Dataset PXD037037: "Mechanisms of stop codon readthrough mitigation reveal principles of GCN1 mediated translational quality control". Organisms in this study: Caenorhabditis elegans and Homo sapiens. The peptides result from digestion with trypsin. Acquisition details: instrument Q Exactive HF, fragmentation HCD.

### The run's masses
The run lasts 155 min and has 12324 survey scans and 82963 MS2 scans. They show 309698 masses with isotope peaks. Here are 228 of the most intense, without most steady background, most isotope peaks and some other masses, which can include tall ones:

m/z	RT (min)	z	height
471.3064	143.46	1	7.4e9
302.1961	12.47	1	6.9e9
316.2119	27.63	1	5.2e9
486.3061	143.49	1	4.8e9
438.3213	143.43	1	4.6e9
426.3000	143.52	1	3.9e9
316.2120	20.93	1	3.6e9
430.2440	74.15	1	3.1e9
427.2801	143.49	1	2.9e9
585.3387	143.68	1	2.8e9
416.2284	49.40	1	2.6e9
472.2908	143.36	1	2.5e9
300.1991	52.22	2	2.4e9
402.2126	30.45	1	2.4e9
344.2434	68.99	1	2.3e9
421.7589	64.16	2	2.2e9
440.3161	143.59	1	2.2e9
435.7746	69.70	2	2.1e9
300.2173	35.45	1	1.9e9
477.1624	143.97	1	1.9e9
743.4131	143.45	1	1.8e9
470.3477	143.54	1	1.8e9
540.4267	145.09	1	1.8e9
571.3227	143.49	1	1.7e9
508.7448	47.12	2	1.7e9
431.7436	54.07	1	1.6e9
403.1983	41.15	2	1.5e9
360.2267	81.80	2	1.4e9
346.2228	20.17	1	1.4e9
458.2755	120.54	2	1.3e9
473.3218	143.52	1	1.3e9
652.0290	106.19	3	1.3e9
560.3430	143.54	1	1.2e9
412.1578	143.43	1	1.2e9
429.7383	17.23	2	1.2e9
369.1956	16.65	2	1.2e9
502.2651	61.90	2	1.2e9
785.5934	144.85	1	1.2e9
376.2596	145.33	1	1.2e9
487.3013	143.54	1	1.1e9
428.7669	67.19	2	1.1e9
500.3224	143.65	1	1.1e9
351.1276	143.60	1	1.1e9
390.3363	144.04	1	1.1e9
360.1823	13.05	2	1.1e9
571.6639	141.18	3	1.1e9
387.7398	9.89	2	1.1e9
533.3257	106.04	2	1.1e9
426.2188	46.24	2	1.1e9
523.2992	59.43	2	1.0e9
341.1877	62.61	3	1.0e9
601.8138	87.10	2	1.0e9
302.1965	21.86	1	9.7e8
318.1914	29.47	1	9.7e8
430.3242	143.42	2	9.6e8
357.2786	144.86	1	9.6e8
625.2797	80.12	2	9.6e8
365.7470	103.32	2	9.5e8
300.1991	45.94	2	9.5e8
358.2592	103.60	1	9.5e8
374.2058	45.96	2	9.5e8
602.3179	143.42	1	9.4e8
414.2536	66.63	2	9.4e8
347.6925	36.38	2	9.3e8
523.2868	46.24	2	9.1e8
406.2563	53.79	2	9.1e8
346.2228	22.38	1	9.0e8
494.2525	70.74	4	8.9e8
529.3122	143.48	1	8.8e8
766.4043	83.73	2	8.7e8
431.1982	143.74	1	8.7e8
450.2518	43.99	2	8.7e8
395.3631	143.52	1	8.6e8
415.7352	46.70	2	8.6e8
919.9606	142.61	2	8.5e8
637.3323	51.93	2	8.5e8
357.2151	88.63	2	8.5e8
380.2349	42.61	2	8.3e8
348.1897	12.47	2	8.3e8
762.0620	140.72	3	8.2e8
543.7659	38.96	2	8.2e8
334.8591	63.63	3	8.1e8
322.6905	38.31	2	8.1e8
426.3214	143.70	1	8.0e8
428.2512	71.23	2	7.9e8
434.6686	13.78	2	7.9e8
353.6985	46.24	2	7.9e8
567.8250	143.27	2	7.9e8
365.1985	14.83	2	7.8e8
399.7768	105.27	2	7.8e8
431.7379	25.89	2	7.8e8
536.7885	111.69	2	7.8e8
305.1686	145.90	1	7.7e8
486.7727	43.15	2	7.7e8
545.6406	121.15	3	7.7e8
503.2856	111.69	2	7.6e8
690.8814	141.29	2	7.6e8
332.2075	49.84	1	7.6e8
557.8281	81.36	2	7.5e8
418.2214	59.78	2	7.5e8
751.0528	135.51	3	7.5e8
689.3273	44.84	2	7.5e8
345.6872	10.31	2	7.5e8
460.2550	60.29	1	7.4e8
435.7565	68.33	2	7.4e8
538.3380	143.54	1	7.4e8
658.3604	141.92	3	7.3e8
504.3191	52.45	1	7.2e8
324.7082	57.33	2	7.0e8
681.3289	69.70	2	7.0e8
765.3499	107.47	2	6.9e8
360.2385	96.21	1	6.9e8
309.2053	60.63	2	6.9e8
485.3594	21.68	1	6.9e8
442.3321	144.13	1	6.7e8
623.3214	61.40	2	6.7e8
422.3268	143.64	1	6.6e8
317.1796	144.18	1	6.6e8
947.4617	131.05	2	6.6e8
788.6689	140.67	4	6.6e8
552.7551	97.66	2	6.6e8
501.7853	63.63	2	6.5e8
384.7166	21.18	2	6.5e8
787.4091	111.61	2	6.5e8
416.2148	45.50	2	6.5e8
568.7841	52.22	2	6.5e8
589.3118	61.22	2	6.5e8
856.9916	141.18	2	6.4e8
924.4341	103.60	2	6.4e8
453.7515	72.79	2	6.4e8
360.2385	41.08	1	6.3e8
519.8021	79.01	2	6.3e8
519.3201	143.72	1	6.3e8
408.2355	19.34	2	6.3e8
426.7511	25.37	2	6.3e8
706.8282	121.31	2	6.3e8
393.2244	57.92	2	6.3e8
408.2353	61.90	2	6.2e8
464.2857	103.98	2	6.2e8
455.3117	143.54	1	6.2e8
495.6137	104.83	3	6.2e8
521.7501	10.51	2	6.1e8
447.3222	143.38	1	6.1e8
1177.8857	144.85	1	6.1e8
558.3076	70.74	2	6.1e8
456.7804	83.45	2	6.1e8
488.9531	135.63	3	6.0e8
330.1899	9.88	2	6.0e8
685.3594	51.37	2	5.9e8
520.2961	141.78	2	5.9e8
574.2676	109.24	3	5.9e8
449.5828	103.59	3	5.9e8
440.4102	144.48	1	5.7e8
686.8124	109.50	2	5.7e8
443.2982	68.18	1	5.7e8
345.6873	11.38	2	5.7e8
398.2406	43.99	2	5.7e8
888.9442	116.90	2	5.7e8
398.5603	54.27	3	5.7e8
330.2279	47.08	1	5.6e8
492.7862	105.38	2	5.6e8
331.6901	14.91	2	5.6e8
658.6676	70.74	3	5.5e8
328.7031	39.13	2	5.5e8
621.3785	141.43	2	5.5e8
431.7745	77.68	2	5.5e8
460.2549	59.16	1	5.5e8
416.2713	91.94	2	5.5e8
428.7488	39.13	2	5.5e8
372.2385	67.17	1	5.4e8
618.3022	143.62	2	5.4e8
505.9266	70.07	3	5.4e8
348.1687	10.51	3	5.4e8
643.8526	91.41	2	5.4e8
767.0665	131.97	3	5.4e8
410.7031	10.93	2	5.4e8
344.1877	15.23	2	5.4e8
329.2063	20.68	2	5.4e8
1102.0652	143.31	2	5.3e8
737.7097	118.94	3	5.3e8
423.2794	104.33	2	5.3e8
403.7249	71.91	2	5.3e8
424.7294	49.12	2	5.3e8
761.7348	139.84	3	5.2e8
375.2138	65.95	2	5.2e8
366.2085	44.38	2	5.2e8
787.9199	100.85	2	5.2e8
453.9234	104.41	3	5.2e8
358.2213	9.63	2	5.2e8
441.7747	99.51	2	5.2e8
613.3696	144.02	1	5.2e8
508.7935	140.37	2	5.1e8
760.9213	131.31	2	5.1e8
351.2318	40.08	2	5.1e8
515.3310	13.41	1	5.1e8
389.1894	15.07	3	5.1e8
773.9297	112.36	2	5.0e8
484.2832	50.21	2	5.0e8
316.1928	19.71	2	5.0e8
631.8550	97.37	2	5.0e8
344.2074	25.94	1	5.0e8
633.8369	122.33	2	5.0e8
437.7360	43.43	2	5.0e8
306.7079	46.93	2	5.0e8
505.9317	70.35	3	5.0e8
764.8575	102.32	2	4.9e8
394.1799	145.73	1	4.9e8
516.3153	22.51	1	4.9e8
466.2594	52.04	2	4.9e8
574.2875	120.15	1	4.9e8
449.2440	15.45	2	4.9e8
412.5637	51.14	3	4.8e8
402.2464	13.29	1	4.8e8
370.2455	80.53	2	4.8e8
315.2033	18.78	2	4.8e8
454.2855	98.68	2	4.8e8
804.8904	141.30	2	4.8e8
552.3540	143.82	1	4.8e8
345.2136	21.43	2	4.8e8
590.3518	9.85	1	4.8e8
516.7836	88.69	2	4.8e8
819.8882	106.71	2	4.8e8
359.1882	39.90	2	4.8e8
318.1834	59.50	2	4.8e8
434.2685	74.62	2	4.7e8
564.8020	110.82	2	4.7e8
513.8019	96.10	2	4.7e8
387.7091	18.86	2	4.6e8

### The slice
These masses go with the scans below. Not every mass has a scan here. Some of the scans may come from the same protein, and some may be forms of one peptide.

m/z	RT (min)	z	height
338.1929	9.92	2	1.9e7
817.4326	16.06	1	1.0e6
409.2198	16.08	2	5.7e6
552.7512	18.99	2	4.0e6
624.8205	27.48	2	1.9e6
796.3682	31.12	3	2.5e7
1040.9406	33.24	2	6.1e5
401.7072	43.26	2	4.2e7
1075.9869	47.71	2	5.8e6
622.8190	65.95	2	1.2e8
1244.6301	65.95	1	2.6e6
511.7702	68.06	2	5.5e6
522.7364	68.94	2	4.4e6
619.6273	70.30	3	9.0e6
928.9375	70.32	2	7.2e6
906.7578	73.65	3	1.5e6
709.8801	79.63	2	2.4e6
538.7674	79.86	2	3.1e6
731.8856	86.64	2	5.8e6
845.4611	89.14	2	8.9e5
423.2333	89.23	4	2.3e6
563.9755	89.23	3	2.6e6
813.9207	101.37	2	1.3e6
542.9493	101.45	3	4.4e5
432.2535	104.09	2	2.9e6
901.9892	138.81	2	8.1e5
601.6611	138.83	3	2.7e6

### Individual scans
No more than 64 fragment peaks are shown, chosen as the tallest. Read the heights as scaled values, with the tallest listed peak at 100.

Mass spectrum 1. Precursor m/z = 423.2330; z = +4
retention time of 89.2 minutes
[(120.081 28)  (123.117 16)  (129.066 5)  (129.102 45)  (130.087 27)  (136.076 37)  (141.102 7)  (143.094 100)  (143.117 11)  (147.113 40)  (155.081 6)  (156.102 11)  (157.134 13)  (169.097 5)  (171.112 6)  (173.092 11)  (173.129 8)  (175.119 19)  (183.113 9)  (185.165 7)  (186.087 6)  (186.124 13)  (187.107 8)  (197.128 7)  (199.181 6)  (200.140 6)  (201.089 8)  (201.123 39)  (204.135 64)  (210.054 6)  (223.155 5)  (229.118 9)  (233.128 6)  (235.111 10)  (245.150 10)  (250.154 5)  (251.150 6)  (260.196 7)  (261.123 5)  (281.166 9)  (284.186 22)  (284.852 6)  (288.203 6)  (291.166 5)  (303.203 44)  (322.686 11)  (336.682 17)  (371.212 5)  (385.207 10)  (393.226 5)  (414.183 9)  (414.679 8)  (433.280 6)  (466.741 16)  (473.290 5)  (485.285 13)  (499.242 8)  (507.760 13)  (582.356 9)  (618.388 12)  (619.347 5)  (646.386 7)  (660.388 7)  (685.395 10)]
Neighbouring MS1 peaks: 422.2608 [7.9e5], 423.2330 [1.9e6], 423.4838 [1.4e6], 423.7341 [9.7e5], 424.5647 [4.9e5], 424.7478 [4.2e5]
Ions assigned: 147.113 = y1 | 204.135 = y2 | 303.203 = y3 | 261.123 = b2 | 466.741 = b8 2+ | 129.102 = y1-H2O | 130.087 = y1-NH3 | 186.124 = y2-H2O | 187.107 = y2-NH3 | 371.212 = y7-NH3 2+ | 233.128 = a2 | 385.207 = internal DLVG | 136.076 = Imm-Y
Rank 1: YPHLVHGQLNDLVGK, strong
Source protein: Hypoxia up-regulated protein 1 (CELE_T24H7.2, Q22758)

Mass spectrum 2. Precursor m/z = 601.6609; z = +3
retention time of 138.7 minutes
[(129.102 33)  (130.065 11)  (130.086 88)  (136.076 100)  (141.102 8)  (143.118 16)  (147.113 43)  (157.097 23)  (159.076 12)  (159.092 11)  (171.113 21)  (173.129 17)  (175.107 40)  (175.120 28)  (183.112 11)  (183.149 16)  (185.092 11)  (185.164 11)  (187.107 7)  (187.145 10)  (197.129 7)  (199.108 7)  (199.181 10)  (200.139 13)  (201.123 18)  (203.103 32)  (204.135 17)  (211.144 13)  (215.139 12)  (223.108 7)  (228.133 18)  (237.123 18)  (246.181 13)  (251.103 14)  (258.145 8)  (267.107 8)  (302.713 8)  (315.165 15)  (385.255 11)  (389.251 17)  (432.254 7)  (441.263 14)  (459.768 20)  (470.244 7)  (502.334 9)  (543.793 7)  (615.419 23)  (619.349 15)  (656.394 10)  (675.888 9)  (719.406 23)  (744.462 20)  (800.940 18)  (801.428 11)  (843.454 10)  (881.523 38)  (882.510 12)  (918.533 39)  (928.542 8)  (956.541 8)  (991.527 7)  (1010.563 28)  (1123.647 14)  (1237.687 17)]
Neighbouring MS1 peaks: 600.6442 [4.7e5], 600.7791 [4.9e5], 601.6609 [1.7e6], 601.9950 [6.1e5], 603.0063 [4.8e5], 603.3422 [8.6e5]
Ions assigned: 175.120 = y1 | 389.251 = y3 | 502.334 = y4 | 615.419 = y5 | 744.462 = y6 | 881.523 = y7 | 441.263 = y7 2+ | 1010.563 = y8 | 1123.647 = y9 | 1237.687 = y10 | 619.349 = y10 2+ | 675.888 = y11 2+ | 719.406 = y12 2+ | 800.940 = y13 2+ | 203.103 = b2 | 432.254 = y7-H2O 2+ | 185.092 = b2-H2O | 175.107 = a2 | 173.129 = internal SL-CO | 183.112 = internal SL-H2O | 187.145 = internal IT-CO | 197.129 = internal IT-H2O | 200.139 = internal LN-CO | 201.123 = internal SL | 215.139 = internal IT | 223.108 = internal YS-CO | 228.133 = internal LN | 251.103 = internal YS | 267.107 = internal EH | 315.165 = internal SLN | 136.076 = Imm-Y
Rank 1: TTYSLNLEHELITLR, very strong
Source protein: Isoform a of Allophagy receptor allo-1 (allo-1, Q9U389-2) (or a close relative)

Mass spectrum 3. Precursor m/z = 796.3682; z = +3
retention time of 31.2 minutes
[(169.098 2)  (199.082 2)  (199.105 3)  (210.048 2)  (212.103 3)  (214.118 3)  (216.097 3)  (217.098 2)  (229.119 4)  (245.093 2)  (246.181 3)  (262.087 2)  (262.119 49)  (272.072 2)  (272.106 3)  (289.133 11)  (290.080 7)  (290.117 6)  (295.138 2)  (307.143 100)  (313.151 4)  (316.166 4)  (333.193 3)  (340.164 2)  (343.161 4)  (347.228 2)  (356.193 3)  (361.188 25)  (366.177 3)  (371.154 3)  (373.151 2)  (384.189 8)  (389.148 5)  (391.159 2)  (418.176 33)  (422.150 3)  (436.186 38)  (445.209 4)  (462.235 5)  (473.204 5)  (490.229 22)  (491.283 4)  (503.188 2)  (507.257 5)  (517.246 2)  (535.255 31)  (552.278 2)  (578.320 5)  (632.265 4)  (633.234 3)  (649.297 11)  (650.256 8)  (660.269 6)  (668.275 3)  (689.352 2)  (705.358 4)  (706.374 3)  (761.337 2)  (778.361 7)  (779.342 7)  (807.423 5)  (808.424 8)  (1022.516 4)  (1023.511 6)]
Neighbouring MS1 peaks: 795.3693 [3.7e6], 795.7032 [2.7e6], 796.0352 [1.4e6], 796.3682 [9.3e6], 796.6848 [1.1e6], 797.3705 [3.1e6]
Ions assigned: none made
Rank 1: no confident match

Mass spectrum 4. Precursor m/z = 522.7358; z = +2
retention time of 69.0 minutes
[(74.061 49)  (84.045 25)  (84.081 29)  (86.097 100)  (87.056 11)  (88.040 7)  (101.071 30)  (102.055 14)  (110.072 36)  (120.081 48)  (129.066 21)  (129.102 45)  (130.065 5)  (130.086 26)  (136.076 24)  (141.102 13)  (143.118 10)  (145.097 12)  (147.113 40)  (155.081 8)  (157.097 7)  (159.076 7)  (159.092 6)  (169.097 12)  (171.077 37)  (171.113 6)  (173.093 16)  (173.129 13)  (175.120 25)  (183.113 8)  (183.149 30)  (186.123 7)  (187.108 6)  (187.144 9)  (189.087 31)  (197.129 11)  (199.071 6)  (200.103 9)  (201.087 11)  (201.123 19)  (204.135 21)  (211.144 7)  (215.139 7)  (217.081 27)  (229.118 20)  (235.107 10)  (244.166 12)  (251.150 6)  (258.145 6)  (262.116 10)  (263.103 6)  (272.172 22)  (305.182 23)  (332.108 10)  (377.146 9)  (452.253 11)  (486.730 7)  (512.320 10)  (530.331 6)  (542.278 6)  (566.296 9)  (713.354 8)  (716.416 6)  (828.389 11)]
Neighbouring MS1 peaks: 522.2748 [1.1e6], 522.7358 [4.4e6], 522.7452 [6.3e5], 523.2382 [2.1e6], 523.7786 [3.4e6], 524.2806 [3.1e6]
Ions assigned: 147.113 = y1 | 204.135 = y2 | 305.182 = y3 | 452.253 = y4 | 566.296 = y5 | 713.354 = y6 | 828.389 = y7 | 217.081 = b2 | 332.108 = b3 | 129.102 = y1-H2O | 130.086 = y1-NH3 | 186.123 = y2-H2O | 187.108 = y2-NH3 | 199.071 = b2-H2O | 74.061 = a1 | 189.087 = a2 | 377.146 = internal DFN | 84.081 = Imm-K-NH3 | 87.056 = Imm-N | 88.040 = Imm-D | 120.081 = Imm-F
Rank 1: TDDFNFTGK, very strong
Source protein: Hypoxia up-regulated protein 1 (CELE_T24H7.2, Q22758)

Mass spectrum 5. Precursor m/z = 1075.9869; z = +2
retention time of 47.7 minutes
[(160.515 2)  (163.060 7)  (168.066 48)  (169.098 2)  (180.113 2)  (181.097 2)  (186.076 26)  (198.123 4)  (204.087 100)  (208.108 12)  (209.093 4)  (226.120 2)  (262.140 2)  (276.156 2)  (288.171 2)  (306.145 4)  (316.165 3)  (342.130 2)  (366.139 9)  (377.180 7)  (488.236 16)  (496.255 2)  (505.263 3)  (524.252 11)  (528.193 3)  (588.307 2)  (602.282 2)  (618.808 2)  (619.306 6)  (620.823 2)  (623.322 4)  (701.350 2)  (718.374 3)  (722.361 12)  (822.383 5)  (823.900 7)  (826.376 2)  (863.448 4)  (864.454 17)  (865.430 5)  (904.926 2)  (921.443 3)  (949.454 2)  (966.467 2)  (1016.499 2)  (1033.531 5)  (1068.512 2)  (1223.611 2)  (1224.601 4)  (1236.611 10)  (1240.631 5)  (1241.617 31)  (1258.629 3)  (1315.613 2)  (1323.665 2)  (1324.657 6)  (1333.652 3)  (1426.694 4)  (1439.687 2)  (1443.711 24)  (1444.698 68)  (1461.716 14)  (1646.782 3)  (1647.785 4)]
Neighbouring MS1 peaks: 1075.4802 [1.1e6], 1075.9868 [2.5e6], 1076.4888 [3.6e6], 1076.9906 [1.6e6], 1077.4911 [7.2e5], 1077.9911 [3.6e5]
Ions assigned: none made
Rank 1: unassigned

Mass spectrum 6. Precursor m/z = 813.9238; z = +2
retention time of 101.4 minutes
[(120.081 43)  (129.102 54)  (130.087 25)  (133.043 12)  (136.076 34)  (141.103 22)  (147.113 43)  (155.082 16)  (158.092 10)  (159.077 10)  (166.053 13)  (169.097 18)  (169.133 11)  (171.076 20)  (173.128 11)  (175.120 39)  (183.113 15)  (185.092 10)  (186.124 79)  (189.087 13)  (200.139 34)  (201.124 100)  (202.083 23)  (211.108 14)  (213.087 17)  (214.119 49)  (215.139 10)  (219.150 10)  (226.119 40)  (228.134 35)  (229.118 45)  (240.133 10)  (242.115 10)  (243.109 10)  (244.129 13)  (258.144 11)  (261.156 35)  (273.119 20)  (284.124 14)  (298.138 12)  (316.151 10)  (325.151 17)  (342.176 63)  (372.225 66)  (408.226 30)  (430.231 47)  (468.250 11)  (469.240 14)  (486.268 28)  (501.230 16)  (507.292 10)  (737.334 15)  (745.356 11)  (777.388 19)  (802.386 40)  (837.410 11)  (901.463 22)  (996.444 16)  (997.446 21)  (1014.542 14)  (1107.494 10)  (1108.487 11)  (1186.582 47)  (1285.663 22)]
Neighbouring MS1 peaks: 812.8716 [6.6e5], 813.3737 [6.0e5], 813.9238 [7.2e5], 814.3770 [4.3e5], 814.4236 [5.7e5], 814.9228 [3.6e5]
Ions assigned: 147.113 = y1 | 372.225 = y3 | 486.268 = y4 | 745.356 = y6 | 802.386 = y7 | 901.463 = y8 | 1014.542 = y9 | 1186.582 = y11 | 1285.663 = y12 | 214.119 = b2 | 342.176 = b3 | 129.102 = y1-H2O | 130.087 = y1-NH3 | 258.144 = y2-NH3 | 469.240 = y4-NH3 | 325.151 = b3-NH3 | 186.124 = a2 | 133.043 = Imm-C(cam)
Rank 1: NVQVGDIVGC(+57.02)VNPQK, strong
Source protein: Peptidase S26 domain-containing protein (immp-1, Q9XVD2)

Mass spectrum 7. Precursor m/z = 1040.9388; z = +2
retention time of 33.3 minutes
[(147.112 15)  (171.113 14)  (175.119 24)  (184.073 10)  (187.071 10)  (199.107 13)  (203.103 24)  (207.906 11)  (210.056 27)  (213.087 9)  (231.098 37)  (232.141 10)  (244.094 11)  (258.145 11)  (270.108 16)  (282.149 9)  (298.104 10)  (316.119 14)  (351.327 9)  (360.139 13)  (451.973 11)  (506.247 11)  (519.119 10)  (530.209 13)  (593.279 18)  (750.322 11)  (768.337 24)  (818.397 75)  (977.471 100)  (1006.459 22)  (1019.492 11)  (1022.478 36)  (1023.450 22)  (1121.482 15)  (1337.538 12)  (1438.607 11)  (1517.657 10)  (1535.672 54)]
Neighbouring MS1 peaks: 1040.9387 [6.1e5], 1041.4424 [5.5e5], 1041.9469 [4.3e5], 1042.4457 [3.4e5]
Ions assigned: 147.112 = y1 | 506.247 = y4 | 593.279 = y5 | 818.397 = y7 | 1006.459 = y9 | 1121.482 = y10 | 1438.607 = y13 | 1535.672 = y14 | 768.337 = y14 2+ | 231.098 = b2 | 360.139 = b3 | 258.145 = y2-H2O | 1517.657 = y14-H2O | 213.087 = b2-H2O | 203.103 = a2 | 171.113 = internal PT-CO | 187.071 = internal EG | 199.107 = internal PT | 530.209 = internal PTTDD
Rank 1: TEEGEPTTDDSTPQSTEEK, very strong
Source protein: Hypoxia up-regulated protein 1 (CELE_T24H7.2, Q22758)

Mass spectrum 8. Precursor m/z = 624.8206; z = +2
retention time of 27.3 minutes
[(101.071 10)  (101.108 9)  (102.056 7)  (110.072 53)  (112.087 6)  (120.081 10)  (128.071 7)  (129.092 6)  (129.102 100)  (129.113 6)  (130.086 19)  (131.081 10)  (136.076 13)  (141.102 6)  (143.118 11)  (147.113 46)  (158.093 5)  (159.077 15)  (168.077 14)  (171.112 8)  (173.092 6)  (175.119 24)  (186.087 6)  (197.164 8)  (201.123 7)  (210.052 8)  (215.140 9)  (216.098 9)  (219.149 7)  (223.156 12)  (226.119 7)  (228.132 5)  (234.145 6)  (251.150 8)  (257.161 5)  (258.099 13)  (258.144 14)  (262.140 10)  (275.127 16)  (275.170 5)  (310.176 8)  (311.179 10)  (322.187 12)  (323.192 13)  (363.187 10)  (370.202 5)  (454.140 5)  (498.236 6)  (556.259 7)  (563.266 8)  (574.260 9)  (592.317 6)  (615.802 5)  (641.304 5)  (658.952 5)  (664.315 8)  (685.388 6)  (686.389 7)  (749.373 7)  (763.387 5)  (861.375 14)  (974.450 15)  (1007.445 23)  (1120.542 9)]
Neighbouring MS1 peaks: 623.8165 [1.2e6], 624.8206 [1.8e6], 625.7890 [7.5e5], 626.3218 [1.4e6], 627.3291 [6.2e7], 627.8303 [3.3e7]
Ions assigned: 147.113 = y1 | 262.140 = y2 | 363.187 = y3 | 563.266 = y5 | 664.315 = y6 | 763.387 = y7 | 1007.445 = y9 | 1120.542 = y10 | 129.102 = y1-H2O | 130.086 = y1-NH3 | 370.202 = b7-H2O 2+ | 101.108 = a1 | 102.056 = Imm-E
Rank 1: KIDEVTAETDK, very strong
Source protein: SAP domain-containing protein (CELE_Y53G8AR.6, Q9N3G0)

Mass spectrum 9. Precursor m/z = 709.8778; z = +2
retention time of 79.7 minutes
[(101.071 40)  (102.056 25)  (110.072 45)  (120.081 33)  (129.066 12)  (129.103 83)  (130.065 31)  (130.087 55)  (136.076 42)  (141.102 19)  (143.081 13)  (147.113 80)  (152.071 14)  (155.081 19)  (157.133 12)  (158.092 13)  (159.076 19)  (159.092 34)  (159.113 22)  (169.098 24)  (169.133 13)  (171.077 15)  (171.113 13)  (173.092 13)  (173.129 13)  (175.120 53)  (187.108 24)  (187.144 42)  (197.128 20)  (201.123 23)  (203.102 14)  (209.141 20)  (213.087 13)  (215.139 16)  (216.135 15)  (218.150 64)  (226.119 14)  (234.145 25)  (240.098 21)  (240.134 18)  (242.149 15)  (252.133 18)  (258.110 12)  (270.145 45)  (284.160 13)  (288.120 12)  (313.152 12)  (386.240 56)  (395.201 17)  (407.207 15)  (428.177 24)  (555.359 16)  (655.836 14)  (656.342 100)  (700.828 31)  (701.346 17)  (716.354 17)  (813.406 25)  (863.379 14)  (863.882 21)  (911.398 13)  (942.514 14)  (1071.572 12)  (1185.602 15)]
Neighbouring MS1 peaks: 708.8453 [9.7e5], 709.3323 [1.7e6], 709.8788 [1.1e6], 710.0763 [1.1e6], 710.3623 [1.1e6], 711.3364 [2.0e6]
Ions assigned: 147.113 = y1 | 234.145 = y2 | 203.102 = b2 | 942.514 = b8 | 1071.572 = b9 | 1185.602 = b10 | 129.103 = y1-H2O | 130.087 = y1-NH3 | 216.135 = y2-H2O | 701.346 = y6-H2O | 102.056 = Imm-E
Rank 1: TTIDRLLEENSK, strong
Source protein: Isoform a of Allophagy receptor allo-1 (allo-1, Q9U389-2) (or a close relative)

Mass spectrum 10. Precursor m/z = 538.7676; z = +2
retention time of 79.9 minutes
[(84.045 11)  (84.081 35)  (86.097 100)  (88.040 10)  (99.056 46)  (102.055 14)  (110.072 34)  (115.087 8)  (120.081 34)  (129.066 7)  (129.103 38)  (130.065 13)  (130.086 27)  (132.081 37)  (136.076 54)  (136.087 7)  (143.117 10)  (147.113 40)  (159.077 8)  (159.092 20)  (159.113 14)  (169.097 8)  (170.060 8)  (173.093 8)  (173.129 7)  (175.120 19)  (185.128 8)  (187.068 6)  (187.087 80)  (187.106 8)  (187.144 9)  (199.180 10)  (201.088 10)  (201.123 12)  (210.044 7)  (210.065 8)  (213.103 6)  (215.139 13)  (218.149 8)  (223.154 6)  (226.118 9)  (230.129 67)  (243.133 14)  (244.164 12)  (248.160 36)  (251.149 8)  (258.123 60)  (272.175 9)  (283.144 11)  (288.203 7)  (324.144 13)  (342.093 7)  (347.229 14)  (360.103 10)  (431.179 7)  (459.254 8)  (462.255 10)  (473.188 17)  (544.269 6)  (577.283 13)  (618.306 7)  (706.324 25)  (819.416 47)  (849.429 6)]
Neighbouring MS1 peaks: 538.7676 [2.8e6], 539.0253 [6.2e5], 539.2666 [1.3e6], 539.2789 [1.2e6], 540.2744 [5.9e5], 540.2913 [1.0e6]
Ions assigned: 147.113 = y1 | 248.160 = y2 | 347.229 = y3 | 462.255 = y4 | 577.283 = y5 | 706.324 = y6 | 819.416 = y7 | 258.123 = b2 | 129.103 = y1-H2O | 130.086 = y1-NH3 | 230.129 = a2 | 342.093 = internal EDD-H2O | 360.103 = internal EDD | 431.179 = internal DDVT | 473.188 = internal LEDD | 84.045 = Imm-E-H2O | 84.081 = Imm-K-NH3 | 86.097 = Imm-L/I | 88.040 = Imm-D | 102.055 = Imm-E | 159.092 = Imm-W
Rank 1: AWLEDDVTK, very strong
Source protein: Hypoxia up-regulated protein 1 (CELE_T24H7.2, Q22758)

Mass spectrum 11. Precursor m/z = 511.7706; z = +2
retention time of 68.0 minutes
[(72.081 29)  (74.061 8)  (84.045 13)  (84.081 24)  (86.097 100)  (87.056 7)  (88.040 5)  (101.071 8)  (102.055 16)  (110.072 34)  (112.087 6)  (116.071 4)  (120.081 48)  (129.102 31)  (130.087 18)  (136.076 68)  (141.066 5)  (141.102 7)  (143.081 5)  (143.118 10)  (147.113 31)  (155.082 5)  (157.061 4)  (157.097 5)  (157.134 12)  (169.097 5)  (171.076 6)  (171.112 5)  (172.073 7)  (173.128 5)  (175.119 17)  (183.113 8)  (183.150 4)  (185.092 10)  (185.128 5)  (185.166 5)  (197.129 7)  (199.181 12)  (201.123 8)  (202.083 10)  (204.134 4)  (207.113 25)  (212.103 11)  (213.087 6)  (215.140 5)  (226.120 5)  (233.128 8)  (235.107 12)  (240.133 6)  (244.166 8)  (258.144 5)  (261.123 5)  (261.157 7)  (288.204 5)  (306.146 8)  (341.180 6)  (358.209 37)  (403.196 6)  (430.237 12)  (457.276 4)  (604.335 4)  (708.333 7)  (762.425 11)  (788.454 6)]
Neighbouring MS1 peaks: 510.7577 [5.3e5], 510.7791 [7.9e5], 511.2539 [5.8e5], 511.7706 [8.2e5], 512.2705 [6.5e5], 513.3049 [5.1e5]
Ions assigned: 147.113 = y1 | 261.157 = y2 | 358.209 = y3 | 457.276 = y4 | 430.237 = y8 2+ | 261.123 = b2 | 129.102 = y1-H2O | 130.087 = y1-NH3 | 341.180 = y3-NH3 | 233.128 = a2 | 306.146 = internal SAF | 403.196 = internal PSAF | 72.081 = Imm-V | 84.081 = Imm-K-NH3 | 87.056 = Imm-N | 120.081 = Imm-F | 136.076 = Imm-Y
Rank 1: YPSAFVPNK, very strong
Source protein: Hypoxia up-regulated protein 1 (CELE_T24H7.2, Q22758)

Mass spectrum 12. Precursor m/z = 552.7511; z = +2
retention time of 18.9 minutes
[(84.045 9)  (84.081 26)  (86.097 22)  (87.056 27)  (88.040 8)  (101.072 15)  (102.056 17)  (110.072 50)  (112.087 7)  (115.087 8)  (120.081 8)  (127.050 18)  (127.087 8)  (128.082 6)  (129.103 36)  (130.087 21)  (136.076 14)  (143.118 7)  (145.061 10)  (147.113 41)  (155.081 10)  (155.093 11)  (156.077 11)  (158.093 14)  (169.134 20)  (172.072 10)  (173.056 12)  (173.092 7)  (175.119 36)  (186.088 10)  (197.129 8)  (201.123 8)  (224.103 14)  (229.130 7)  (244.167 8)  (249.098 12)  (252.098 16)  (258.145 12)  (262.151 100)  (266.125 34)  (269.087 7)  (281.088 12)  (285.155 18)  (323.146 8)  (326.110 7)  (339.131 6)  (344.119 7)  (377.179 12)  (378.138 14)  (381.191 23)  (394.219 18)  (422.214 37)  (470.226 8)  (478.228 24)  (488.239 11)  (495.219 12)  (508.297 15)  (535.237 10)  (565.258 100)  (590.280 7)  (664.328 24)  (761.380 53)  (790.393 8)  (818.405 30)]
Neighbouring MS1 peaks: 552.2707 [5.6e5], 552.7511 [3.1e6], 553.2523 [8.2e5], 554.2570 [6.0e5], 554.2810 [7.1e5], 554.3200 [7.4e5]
Ions assigned: 175.119 = y1 | 262.151 = y2 | 377.179 = y3 | 478.228 = y4 | 565.258 = y5 | 664.328 = y6 | 761.380 = y7 | 381.191 = y7 2+ | 818.405 = y8 | 173.056 = b2 | 344.119 = b4 | 158.093 = y1-NH3 | 269.087 = b3-H2O | 326.110 = b4-H2O | 145.061 = a2 | 87.056 = Imm-N | 88.040 = Imm-D | 112.087 = Imm-R-NH3
Rank 1: GDNGPVSTDSR, very strong
Source protein: Peptidase S26 domain-containing protein (immp-1, Q9XVD2)

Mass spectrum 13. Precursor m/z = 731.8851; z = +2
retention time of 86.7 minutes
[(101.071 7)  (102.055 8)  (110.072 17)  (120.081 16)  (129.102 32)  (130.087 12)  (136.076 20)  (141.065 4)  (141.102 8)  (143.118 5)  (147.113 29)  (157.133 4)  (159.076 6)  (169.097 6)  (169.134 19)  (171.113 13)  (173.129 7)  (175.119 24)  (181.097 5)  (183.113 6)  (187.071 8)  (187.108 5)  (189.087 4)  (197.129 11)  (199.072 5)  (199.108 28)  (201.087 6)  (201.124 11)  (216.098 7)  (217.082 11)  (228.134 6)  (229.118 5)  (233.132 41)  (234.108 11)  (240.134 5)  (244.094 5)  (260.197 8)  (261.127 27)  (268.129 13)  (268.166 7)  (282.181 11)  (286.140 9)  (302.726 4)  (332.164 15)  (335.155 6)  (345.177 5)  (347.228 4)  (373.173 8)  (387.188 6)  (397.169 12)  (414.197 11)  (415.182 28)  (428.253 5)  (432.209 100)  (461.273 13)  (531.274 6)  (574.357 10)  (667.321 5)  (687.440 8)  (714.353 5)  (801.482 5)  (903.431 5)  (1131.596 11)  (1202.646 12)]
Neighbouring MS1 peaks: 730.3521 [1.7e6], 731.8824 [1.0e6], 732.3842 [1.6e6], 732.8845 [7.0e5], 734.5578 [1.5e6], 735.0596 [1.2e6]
Ions assigned: 147.113 = y1 | 260.197 = y2 | 347.228 = y3 | 461.273 = y4 | 574.357 = y5 | 801.482 = y7 | 1131.596 = y10 | 1202.646 = y11 | 261.127 = b2 | 332.164 = b3 | 129.102 = y1-H2O | 130.087 = y1-NH3 | 197.129 = b2-CH4SO | 268.166 = b3-CH4SO | 233.132 = a2 | 428.253 = internal INSL | 101.071 = Imm-Q | 102.055 = Imm-E
Rank 1: M(+15.99)LASNEQVINSLK, very strong
Source protein: Isoform a of Allophagy receptor allo-1 (allo-1, Q9U389-2)

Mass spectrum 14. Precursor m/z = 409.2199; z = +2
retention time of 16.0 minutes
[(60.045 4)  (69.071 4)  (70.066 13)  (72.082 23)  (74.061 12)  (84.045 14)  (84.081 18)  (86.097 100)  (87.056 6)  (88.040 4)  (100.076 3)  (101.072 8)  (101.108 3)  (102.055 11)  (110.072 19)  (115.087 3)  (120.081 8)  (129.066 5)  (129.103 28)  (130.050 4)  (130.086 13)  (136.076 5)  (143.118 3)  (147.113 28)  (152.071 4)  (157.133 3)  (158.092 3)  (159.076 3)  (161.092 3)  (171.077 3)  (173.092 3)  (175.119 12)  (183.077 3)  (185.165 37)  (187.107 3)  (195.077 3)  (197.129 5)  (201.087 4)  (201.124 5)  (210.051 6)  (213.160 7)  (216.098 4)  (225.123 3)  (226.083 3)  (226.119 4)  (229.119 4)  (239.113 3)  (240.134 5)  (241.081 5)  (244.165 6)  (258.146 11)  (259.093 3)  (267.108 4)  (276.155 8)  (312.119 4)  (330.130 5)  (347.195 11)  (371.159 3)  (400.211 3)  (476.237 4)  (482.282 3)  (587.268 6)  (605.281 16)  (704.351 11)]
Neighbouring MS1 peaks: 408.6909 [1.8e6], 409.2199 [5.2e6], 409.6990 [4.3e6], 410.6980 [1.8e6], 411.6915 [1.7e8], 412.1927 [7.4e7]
Ions assigned: 147.113 = y1 | 276.155 = y2 | 347.195 = y3 | 476.237 = y4 | 605.281 = y5 | 704.351 = y6 | 213.160 = b2 | 129.103 = y1-H2O | 130.086 = y1-NH3 | 258.146 = y2-H2O | 587.268 = y5-H2O | 185.165 = a2 | 400.211 = prec-H2O 2+ | 173.092 = internal EA-CO | 183.077 = internal EA-H2O | 201.087 = internal EA | 201.124 = internal VE-CO | 229.119 = internal VE | 241.081 = internal EE-H2O | 259.093 = internal EE | 312.119 = internal EEA-H2O | 330.130 = internal EEA | 72.082 = Imm-V | 84.045 = Imm-E-H2O | 84.081 = Imm-K-NH3 | 86.097 = Imm-L/I | 101.108 = Imm-K | 102.055 = Imm-E
Rank 1: IVEEAEK, strong
Source protein: Hypoxia up-regulated protein 1 (CELE_T24H7.2, Q22758) (or a close relative)

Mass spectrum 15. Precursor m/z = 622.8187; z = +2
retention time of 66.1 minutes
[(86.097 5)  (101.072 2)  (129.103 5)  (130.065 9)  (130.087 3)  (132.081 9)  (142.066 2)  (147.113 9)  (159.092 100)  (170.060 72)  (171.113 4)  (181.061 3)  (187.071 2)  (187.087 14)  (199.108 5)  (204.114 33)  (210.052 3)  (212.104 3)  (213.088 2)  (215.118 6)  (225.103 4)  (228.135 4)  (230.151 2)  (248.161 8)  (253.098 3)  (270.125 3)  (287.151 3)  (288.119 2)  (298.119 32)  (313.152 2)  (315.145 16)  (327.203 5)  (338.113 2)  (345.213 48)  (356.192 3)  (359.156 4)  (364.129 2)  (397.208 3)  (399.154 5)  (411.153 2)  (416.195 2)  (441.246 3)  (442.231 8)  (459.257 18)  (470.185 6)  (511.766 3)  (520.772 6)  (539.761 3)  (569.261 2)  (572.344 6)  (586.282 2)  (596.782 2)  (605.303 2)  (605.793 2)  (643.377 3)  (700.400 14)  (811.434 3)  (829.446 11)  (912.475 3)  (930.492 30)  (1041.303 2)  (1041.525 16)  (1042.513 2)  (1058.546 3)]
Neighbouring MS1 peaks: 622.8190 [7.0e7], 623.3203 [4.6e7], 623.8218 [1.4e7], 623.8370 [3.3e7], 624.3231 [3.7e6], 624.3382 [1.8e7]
Ions assigned: 147.113 = y1 | 248.161 = y2 | 345.213 = y3 | 459.257 = y4 | 572.344 = y5 | 643.377 = y6 | 700.400 = y7 | 829.446 = y8 | 930.492 = y9 | 1058.546 = y10 | 315.145 = b2 | 416.195 = b3 | 129.103 = y1-H2O | 130.087 = y1-NH3 | 230.151 = y2-H2O | 327.203 = y3-H2O | 441.246 = y4-H2O | 442.231 = y4-NH3 | 811.434 = y8-H2O | 912.475 = y9-H2O | 1041.525 = y10-NH3 | 520.772 = y10-H2O 2+ | 298.119 = b2-NH3 | 287.151 = a2 | 171.113 = internal PT-CO | 187.071 = internal EG | 199.108 = internal PT | 212.104 = internal NP | 228.135 = internal LN | 288.119 = internal TEG | 313.152 = internal NPT | 356.192 = internal GALN | 359.156 = internal QTE | 86.097 = Imm-L/I | 101.072 = Imm-Q | 159.092 = Imm-W
Rank 1: WQTEGALNPTK, very strong
Source protein: C-type lectin domain-containing protein 87 (clec-87, Q9XVS3)

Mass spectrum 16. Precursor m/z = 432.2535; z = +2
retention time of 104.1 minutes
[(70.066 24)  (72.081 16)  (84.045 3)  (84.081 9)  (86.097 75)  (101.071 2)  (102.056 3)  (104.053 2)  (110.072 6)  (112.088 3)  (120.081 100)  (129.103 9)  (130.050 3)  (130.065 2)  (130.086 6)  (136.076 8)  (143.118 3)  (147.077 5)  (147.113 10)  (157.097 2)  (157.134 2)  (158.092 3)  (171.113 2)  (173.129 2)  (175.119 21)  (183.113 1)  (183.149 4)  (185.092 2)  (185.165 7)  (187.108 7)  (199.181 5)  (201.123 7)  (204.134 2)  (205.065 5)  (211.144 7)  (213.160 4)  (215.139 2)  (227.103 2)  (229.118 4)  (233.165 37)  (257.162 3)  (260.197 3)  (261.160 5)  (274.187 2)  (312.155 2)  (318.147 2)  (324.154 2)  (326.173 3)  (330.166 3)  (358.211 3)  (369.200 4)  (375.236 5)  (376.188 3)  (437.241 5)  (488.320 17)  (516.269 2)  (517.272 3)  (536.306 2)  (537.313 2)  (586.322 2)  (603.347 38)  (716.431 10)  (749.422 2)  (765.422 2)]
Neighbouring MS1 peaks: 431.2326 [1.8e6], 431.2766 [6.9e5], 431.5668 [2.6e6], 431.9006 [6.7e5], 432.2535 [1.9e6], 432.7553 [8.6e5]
Ions assigned: 175.119 = y1 | 274.187 = y2 | 375.236 = y3 | 488.320 = y4 | 603.347 = y5 | 716.431 = y6 | 261.160 = b2 | 376.188 = b3 | 158.092 = y1-NH3 | 257.162 = y2-NH3 | 358.211 = y3-NH3 | 586.322 = y5-NH3 | 233.165 = a2 | 173.129 = internal TV-CO | 183.113 = internal TV-H2O | 201.123 = internal TV | 215.139 = internal LT | 229.118 = internal LD | 312.155 = internal DLT-H2O | 330.166 = internal DLT | 72.081 = Imm-V | 86.097 = Imm-L/I | 112.088 = Imm-R-NH3 | 120.081 = Imm-F
Rank 1: FLDLTVR, very strong
Source protein: Metallophos domain-containing protein (CELE_ZK856.5, Q23640)

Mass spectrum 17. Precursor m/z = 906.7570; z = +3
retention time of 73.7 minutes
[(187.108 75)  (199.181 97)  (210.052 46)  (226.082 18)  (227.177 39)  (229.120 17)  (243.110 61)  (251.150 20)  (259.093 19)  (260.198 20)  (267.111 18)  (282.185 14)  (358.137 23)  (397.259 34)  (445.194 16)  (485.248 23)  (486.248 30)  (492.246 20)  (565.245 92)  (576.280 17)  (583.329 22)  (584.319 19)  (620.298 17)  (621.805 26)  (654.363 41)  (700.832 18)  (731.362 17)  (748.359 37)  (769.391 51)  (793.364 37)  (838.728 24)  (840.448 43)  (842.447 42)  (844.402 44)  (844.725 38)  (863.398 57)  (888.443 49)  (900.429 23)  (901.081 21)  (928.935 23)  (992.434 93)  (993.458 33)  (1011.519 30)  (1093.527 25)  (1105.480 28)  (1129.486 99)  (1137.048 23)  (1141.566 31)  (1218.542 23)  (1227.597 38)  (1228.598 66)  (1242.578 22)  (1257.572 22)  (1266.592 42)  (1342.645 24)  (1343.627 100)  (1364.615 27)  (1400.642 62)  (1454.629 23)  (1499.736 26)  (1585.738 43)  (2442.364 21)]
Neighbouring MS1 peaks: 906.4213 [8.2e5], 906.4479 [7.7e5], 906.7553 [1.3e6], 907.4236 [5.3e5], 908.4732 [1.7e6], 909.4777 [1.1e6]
Ions assigned: 492.246 = y4 | 620.298 = y5 | 748.359 = y6 | 863.398 = y7 | 992.434 = y8 | 1129.486 = y9 | 565.245 = y9 2+ | 1242.578 = y10 | 1400.642 = y12 | 700.832 = y12 2+ | 1499.736 = y13 | 928.935 = y16 2+ | 1093.527 = y19 2+ | 1137.048 = y20 2+ | 187.108 = b2 | 445.194 = b4 | 1105.480 = b10 | 1218.542 = b11 | 1257.572 = y22-NH3 2+ | 900.429 = prec-H2O 3+
Rank 1: SVEESSNKDEIVSALHEDQQESTR picked at isotope +1, very strong
Source protein: Isoform a of Allophagy receptor allo-1 (allo-1, Q9U389-2)

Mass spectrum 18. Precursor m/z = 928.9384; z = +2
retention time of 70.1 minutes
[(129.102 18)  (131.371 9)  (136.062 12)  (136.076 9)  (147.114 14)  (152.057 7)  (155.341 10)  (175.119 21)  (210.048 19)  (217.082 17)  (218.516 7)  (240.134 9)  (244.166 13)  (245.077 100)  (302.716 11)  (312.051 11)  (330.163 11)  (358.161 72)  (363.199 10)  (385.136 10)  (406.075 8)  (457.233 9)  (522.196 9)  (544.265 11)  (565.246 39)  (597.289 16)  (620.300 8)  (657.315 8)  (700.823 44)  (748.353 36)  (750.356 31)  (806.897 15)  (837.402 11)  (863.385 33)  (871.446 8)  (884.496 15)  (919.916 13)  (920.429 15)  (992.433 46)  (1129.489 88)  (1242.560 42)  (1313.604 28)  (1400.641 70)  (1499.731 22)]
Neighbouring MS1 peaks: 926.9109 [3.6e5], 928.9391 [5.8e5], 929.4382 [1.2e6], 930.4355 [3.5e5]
Ions assigned: 175.119 = y1 | 363.199 = y3 | 620.300 = y5 | 748.353 = y6 | 863.385 = y7 | 992.433 = y8 | 1129.489 = y9 | 565.246 = y9 2+ | 1242.560 = y10 | 1313.604 = y11 | 657.315 = y11 2+ | 1400.641 = y12 | 700.823 = y12 2+ | 1499.731 = y13 | 750.356 = y13 2+ | 806.897 = y14 2+ | 245.077 = b2 | 358.161 = b3 | 457.233 = b4 | 544.265 = b5 | 597.289 = b6-H2O | 217.082 = a2 | 330.163 = a3 | 919.916 = prec-H2O 2+ | 920.429 = prec-NH3 2+
Rank 1: DEIVSALHEDQQESTR, very strong
Source protein: Isoform a of Allophagy receptor allo-1 (allo-1, Q9U389-2)

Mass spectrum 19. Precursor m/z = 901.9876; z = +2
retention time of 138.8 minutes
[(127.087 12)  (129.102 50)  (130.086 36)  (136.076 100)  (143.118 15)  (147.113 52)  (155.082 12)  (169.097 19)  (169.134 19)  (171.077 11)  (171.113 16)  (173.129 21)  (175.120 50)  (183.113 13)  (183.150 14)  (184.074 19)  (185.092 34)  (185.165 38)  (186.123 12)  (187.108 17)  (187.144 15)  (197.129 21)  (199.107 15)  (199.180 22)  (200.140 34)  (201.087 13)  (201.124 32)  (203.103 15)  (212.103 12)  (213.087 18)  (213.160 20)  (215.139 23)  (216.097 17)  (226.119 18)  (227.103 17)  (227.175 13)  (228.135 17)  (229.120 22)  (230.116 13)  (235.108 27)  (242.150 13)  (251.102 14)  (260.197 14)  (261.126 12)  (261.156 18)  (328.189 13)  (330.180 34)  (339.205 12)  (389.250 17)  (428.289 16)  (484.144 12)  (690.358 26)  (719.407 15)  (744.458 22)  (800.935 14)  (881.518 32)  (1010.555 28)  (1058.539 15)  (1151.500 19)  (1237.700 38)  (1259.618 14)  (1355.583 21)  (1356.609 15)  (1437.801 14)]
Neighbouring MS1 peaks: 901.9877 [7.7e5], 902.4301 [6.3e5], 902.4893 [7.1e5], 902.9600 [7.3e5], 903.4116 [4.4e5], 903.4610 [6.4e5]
The same neutral mass as scan 2, at another charge and at about the same time. The peaks in common include scan 2's y1, y3, y6, y7, y8, y10, y12 2+ and y13 2+.
Ions assigned: 175.120 = y1 | 389.250 = y3 | 744.458 = y6 | 881.518 = y7 | 1010.555 = y8 | 1237.700 = y10 | 1437.801 = y12 | 719.407 = y12 2+ | 800.935 = y13 2+ | 203.103 = b2 | 185.092 = b2-H2O | 136.076 = Imm-Y
Rank 1: TTYSLNLEHELITLR, very strong
Source protein: Isoform a of Allophagy receptor allo-1 (allo-1, Q9U389-2) (or a close relative)

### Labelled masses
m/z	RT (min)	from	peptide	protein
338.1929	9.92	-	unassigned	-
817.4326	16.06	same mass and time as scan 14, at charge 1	IVEEAEK	Hypoxia up-regulated protein 1 (Q22758) (or a close relative)
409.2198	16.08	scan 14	IVEEAEK	Hypoxia up-regulated protein 1 (Q22758) (or a close relative)
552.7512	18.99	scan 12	GDNGPVSTDSR	immp-1
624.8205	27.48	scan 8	KIDEVTAETDK	SAP domain-containing protein (Q9N3G0)
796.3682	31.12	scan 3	unassigned	-
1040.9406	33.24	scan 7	TEEGEPTTDDSTPQSTEEK	Hypoxia up-regulated protein 1 (Q22758)
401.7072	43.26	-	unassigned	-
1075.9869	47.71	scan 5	unassigned	-
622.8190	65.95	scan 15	WQTEGALNPTK	clec-87
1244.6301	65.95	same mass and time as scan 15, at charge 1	WQTEGALNPTK	clec-87
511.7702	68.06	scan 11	YPSAFVPNK	Hypoxia up-regulated protein 1 (Q22758)
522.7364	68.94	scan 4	TDDFNFTGK	Hypoxia up-regulated protein 1 (Q22758)
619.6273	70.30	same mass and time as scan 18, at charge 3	DEIVSALHEDQQESTR	allo-1
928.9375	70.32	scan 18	DEIVSALHEDQQESTR	allo-1
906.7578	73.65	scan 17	SVEESSNKDEIVSALHEDQQESTR picked at isotope +1	allo-1
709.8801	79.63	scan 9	TTIDRLLEENSK	allo-1 (or a close relative)
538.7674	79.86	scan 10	AWLEDDVTK	Hypoxia up-regulated protein 1 (Q22758)
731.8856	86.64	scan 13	M(+15.99)LASNEQVINSLK	allo-1
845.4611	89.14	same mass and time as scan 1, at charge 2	YPHLVHGQLNDLVGK	Hypoxia up-regulated protein 1 (Q22758)
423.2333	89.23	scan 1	YPHLVHGQLNDLVGK	Hypoxia up-regulated protein 1 (Q22758)
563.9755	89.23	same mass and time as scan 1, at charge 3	YPHLVHGQLNDLVGK	Hypoxia up-regulated protein 1 (Q22758)
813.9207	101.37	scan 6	NVQVGDIVGC(+57.02)VNPQK	immp-1
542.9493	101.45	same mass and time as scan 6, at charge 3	NVQVGDIVGC(+57.02)VNPQK	immp-1
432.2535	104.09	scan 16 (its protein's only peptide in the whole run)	FLDLTVR	Metallophos domain-containing protein (Q23640) (rests on one peptide)
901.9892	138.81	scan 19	TTYSLNLEHELITLR	allo-1 (or a close relative)
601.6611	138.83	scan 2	TTYSLNLEHELITLR	allo-1 (or a close relative)

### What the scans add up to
- Scans 1, 4, 7, 10, 11 and 14: 6 peptides of Hypoxia up-regulated protein 1 (CELE_T24H7.2, Q22758). These scans cover residues 83-97, 578-596, 662-670, 737-745, 839-847 and 887-893 of its 925 residues. 1 of the peptides could also come from a close relative.
- Scans 2, 9, 13, 17, 18 and 19: 5 peptides of Isoform a of Allophagy receptor allo-1 (allo-1, Q9U389-2). These scans cover residues 250-261, 311-325 and 338-374 of its 388 residues. 2 of the peptides could also come from a close relative.
- Scans 6 and 12: 2 peptides of Peptidase S26 domain-containing protein (immp-1, Q9XVD2). These scans cover residues 63-77 and 113-123 of its 165 residues.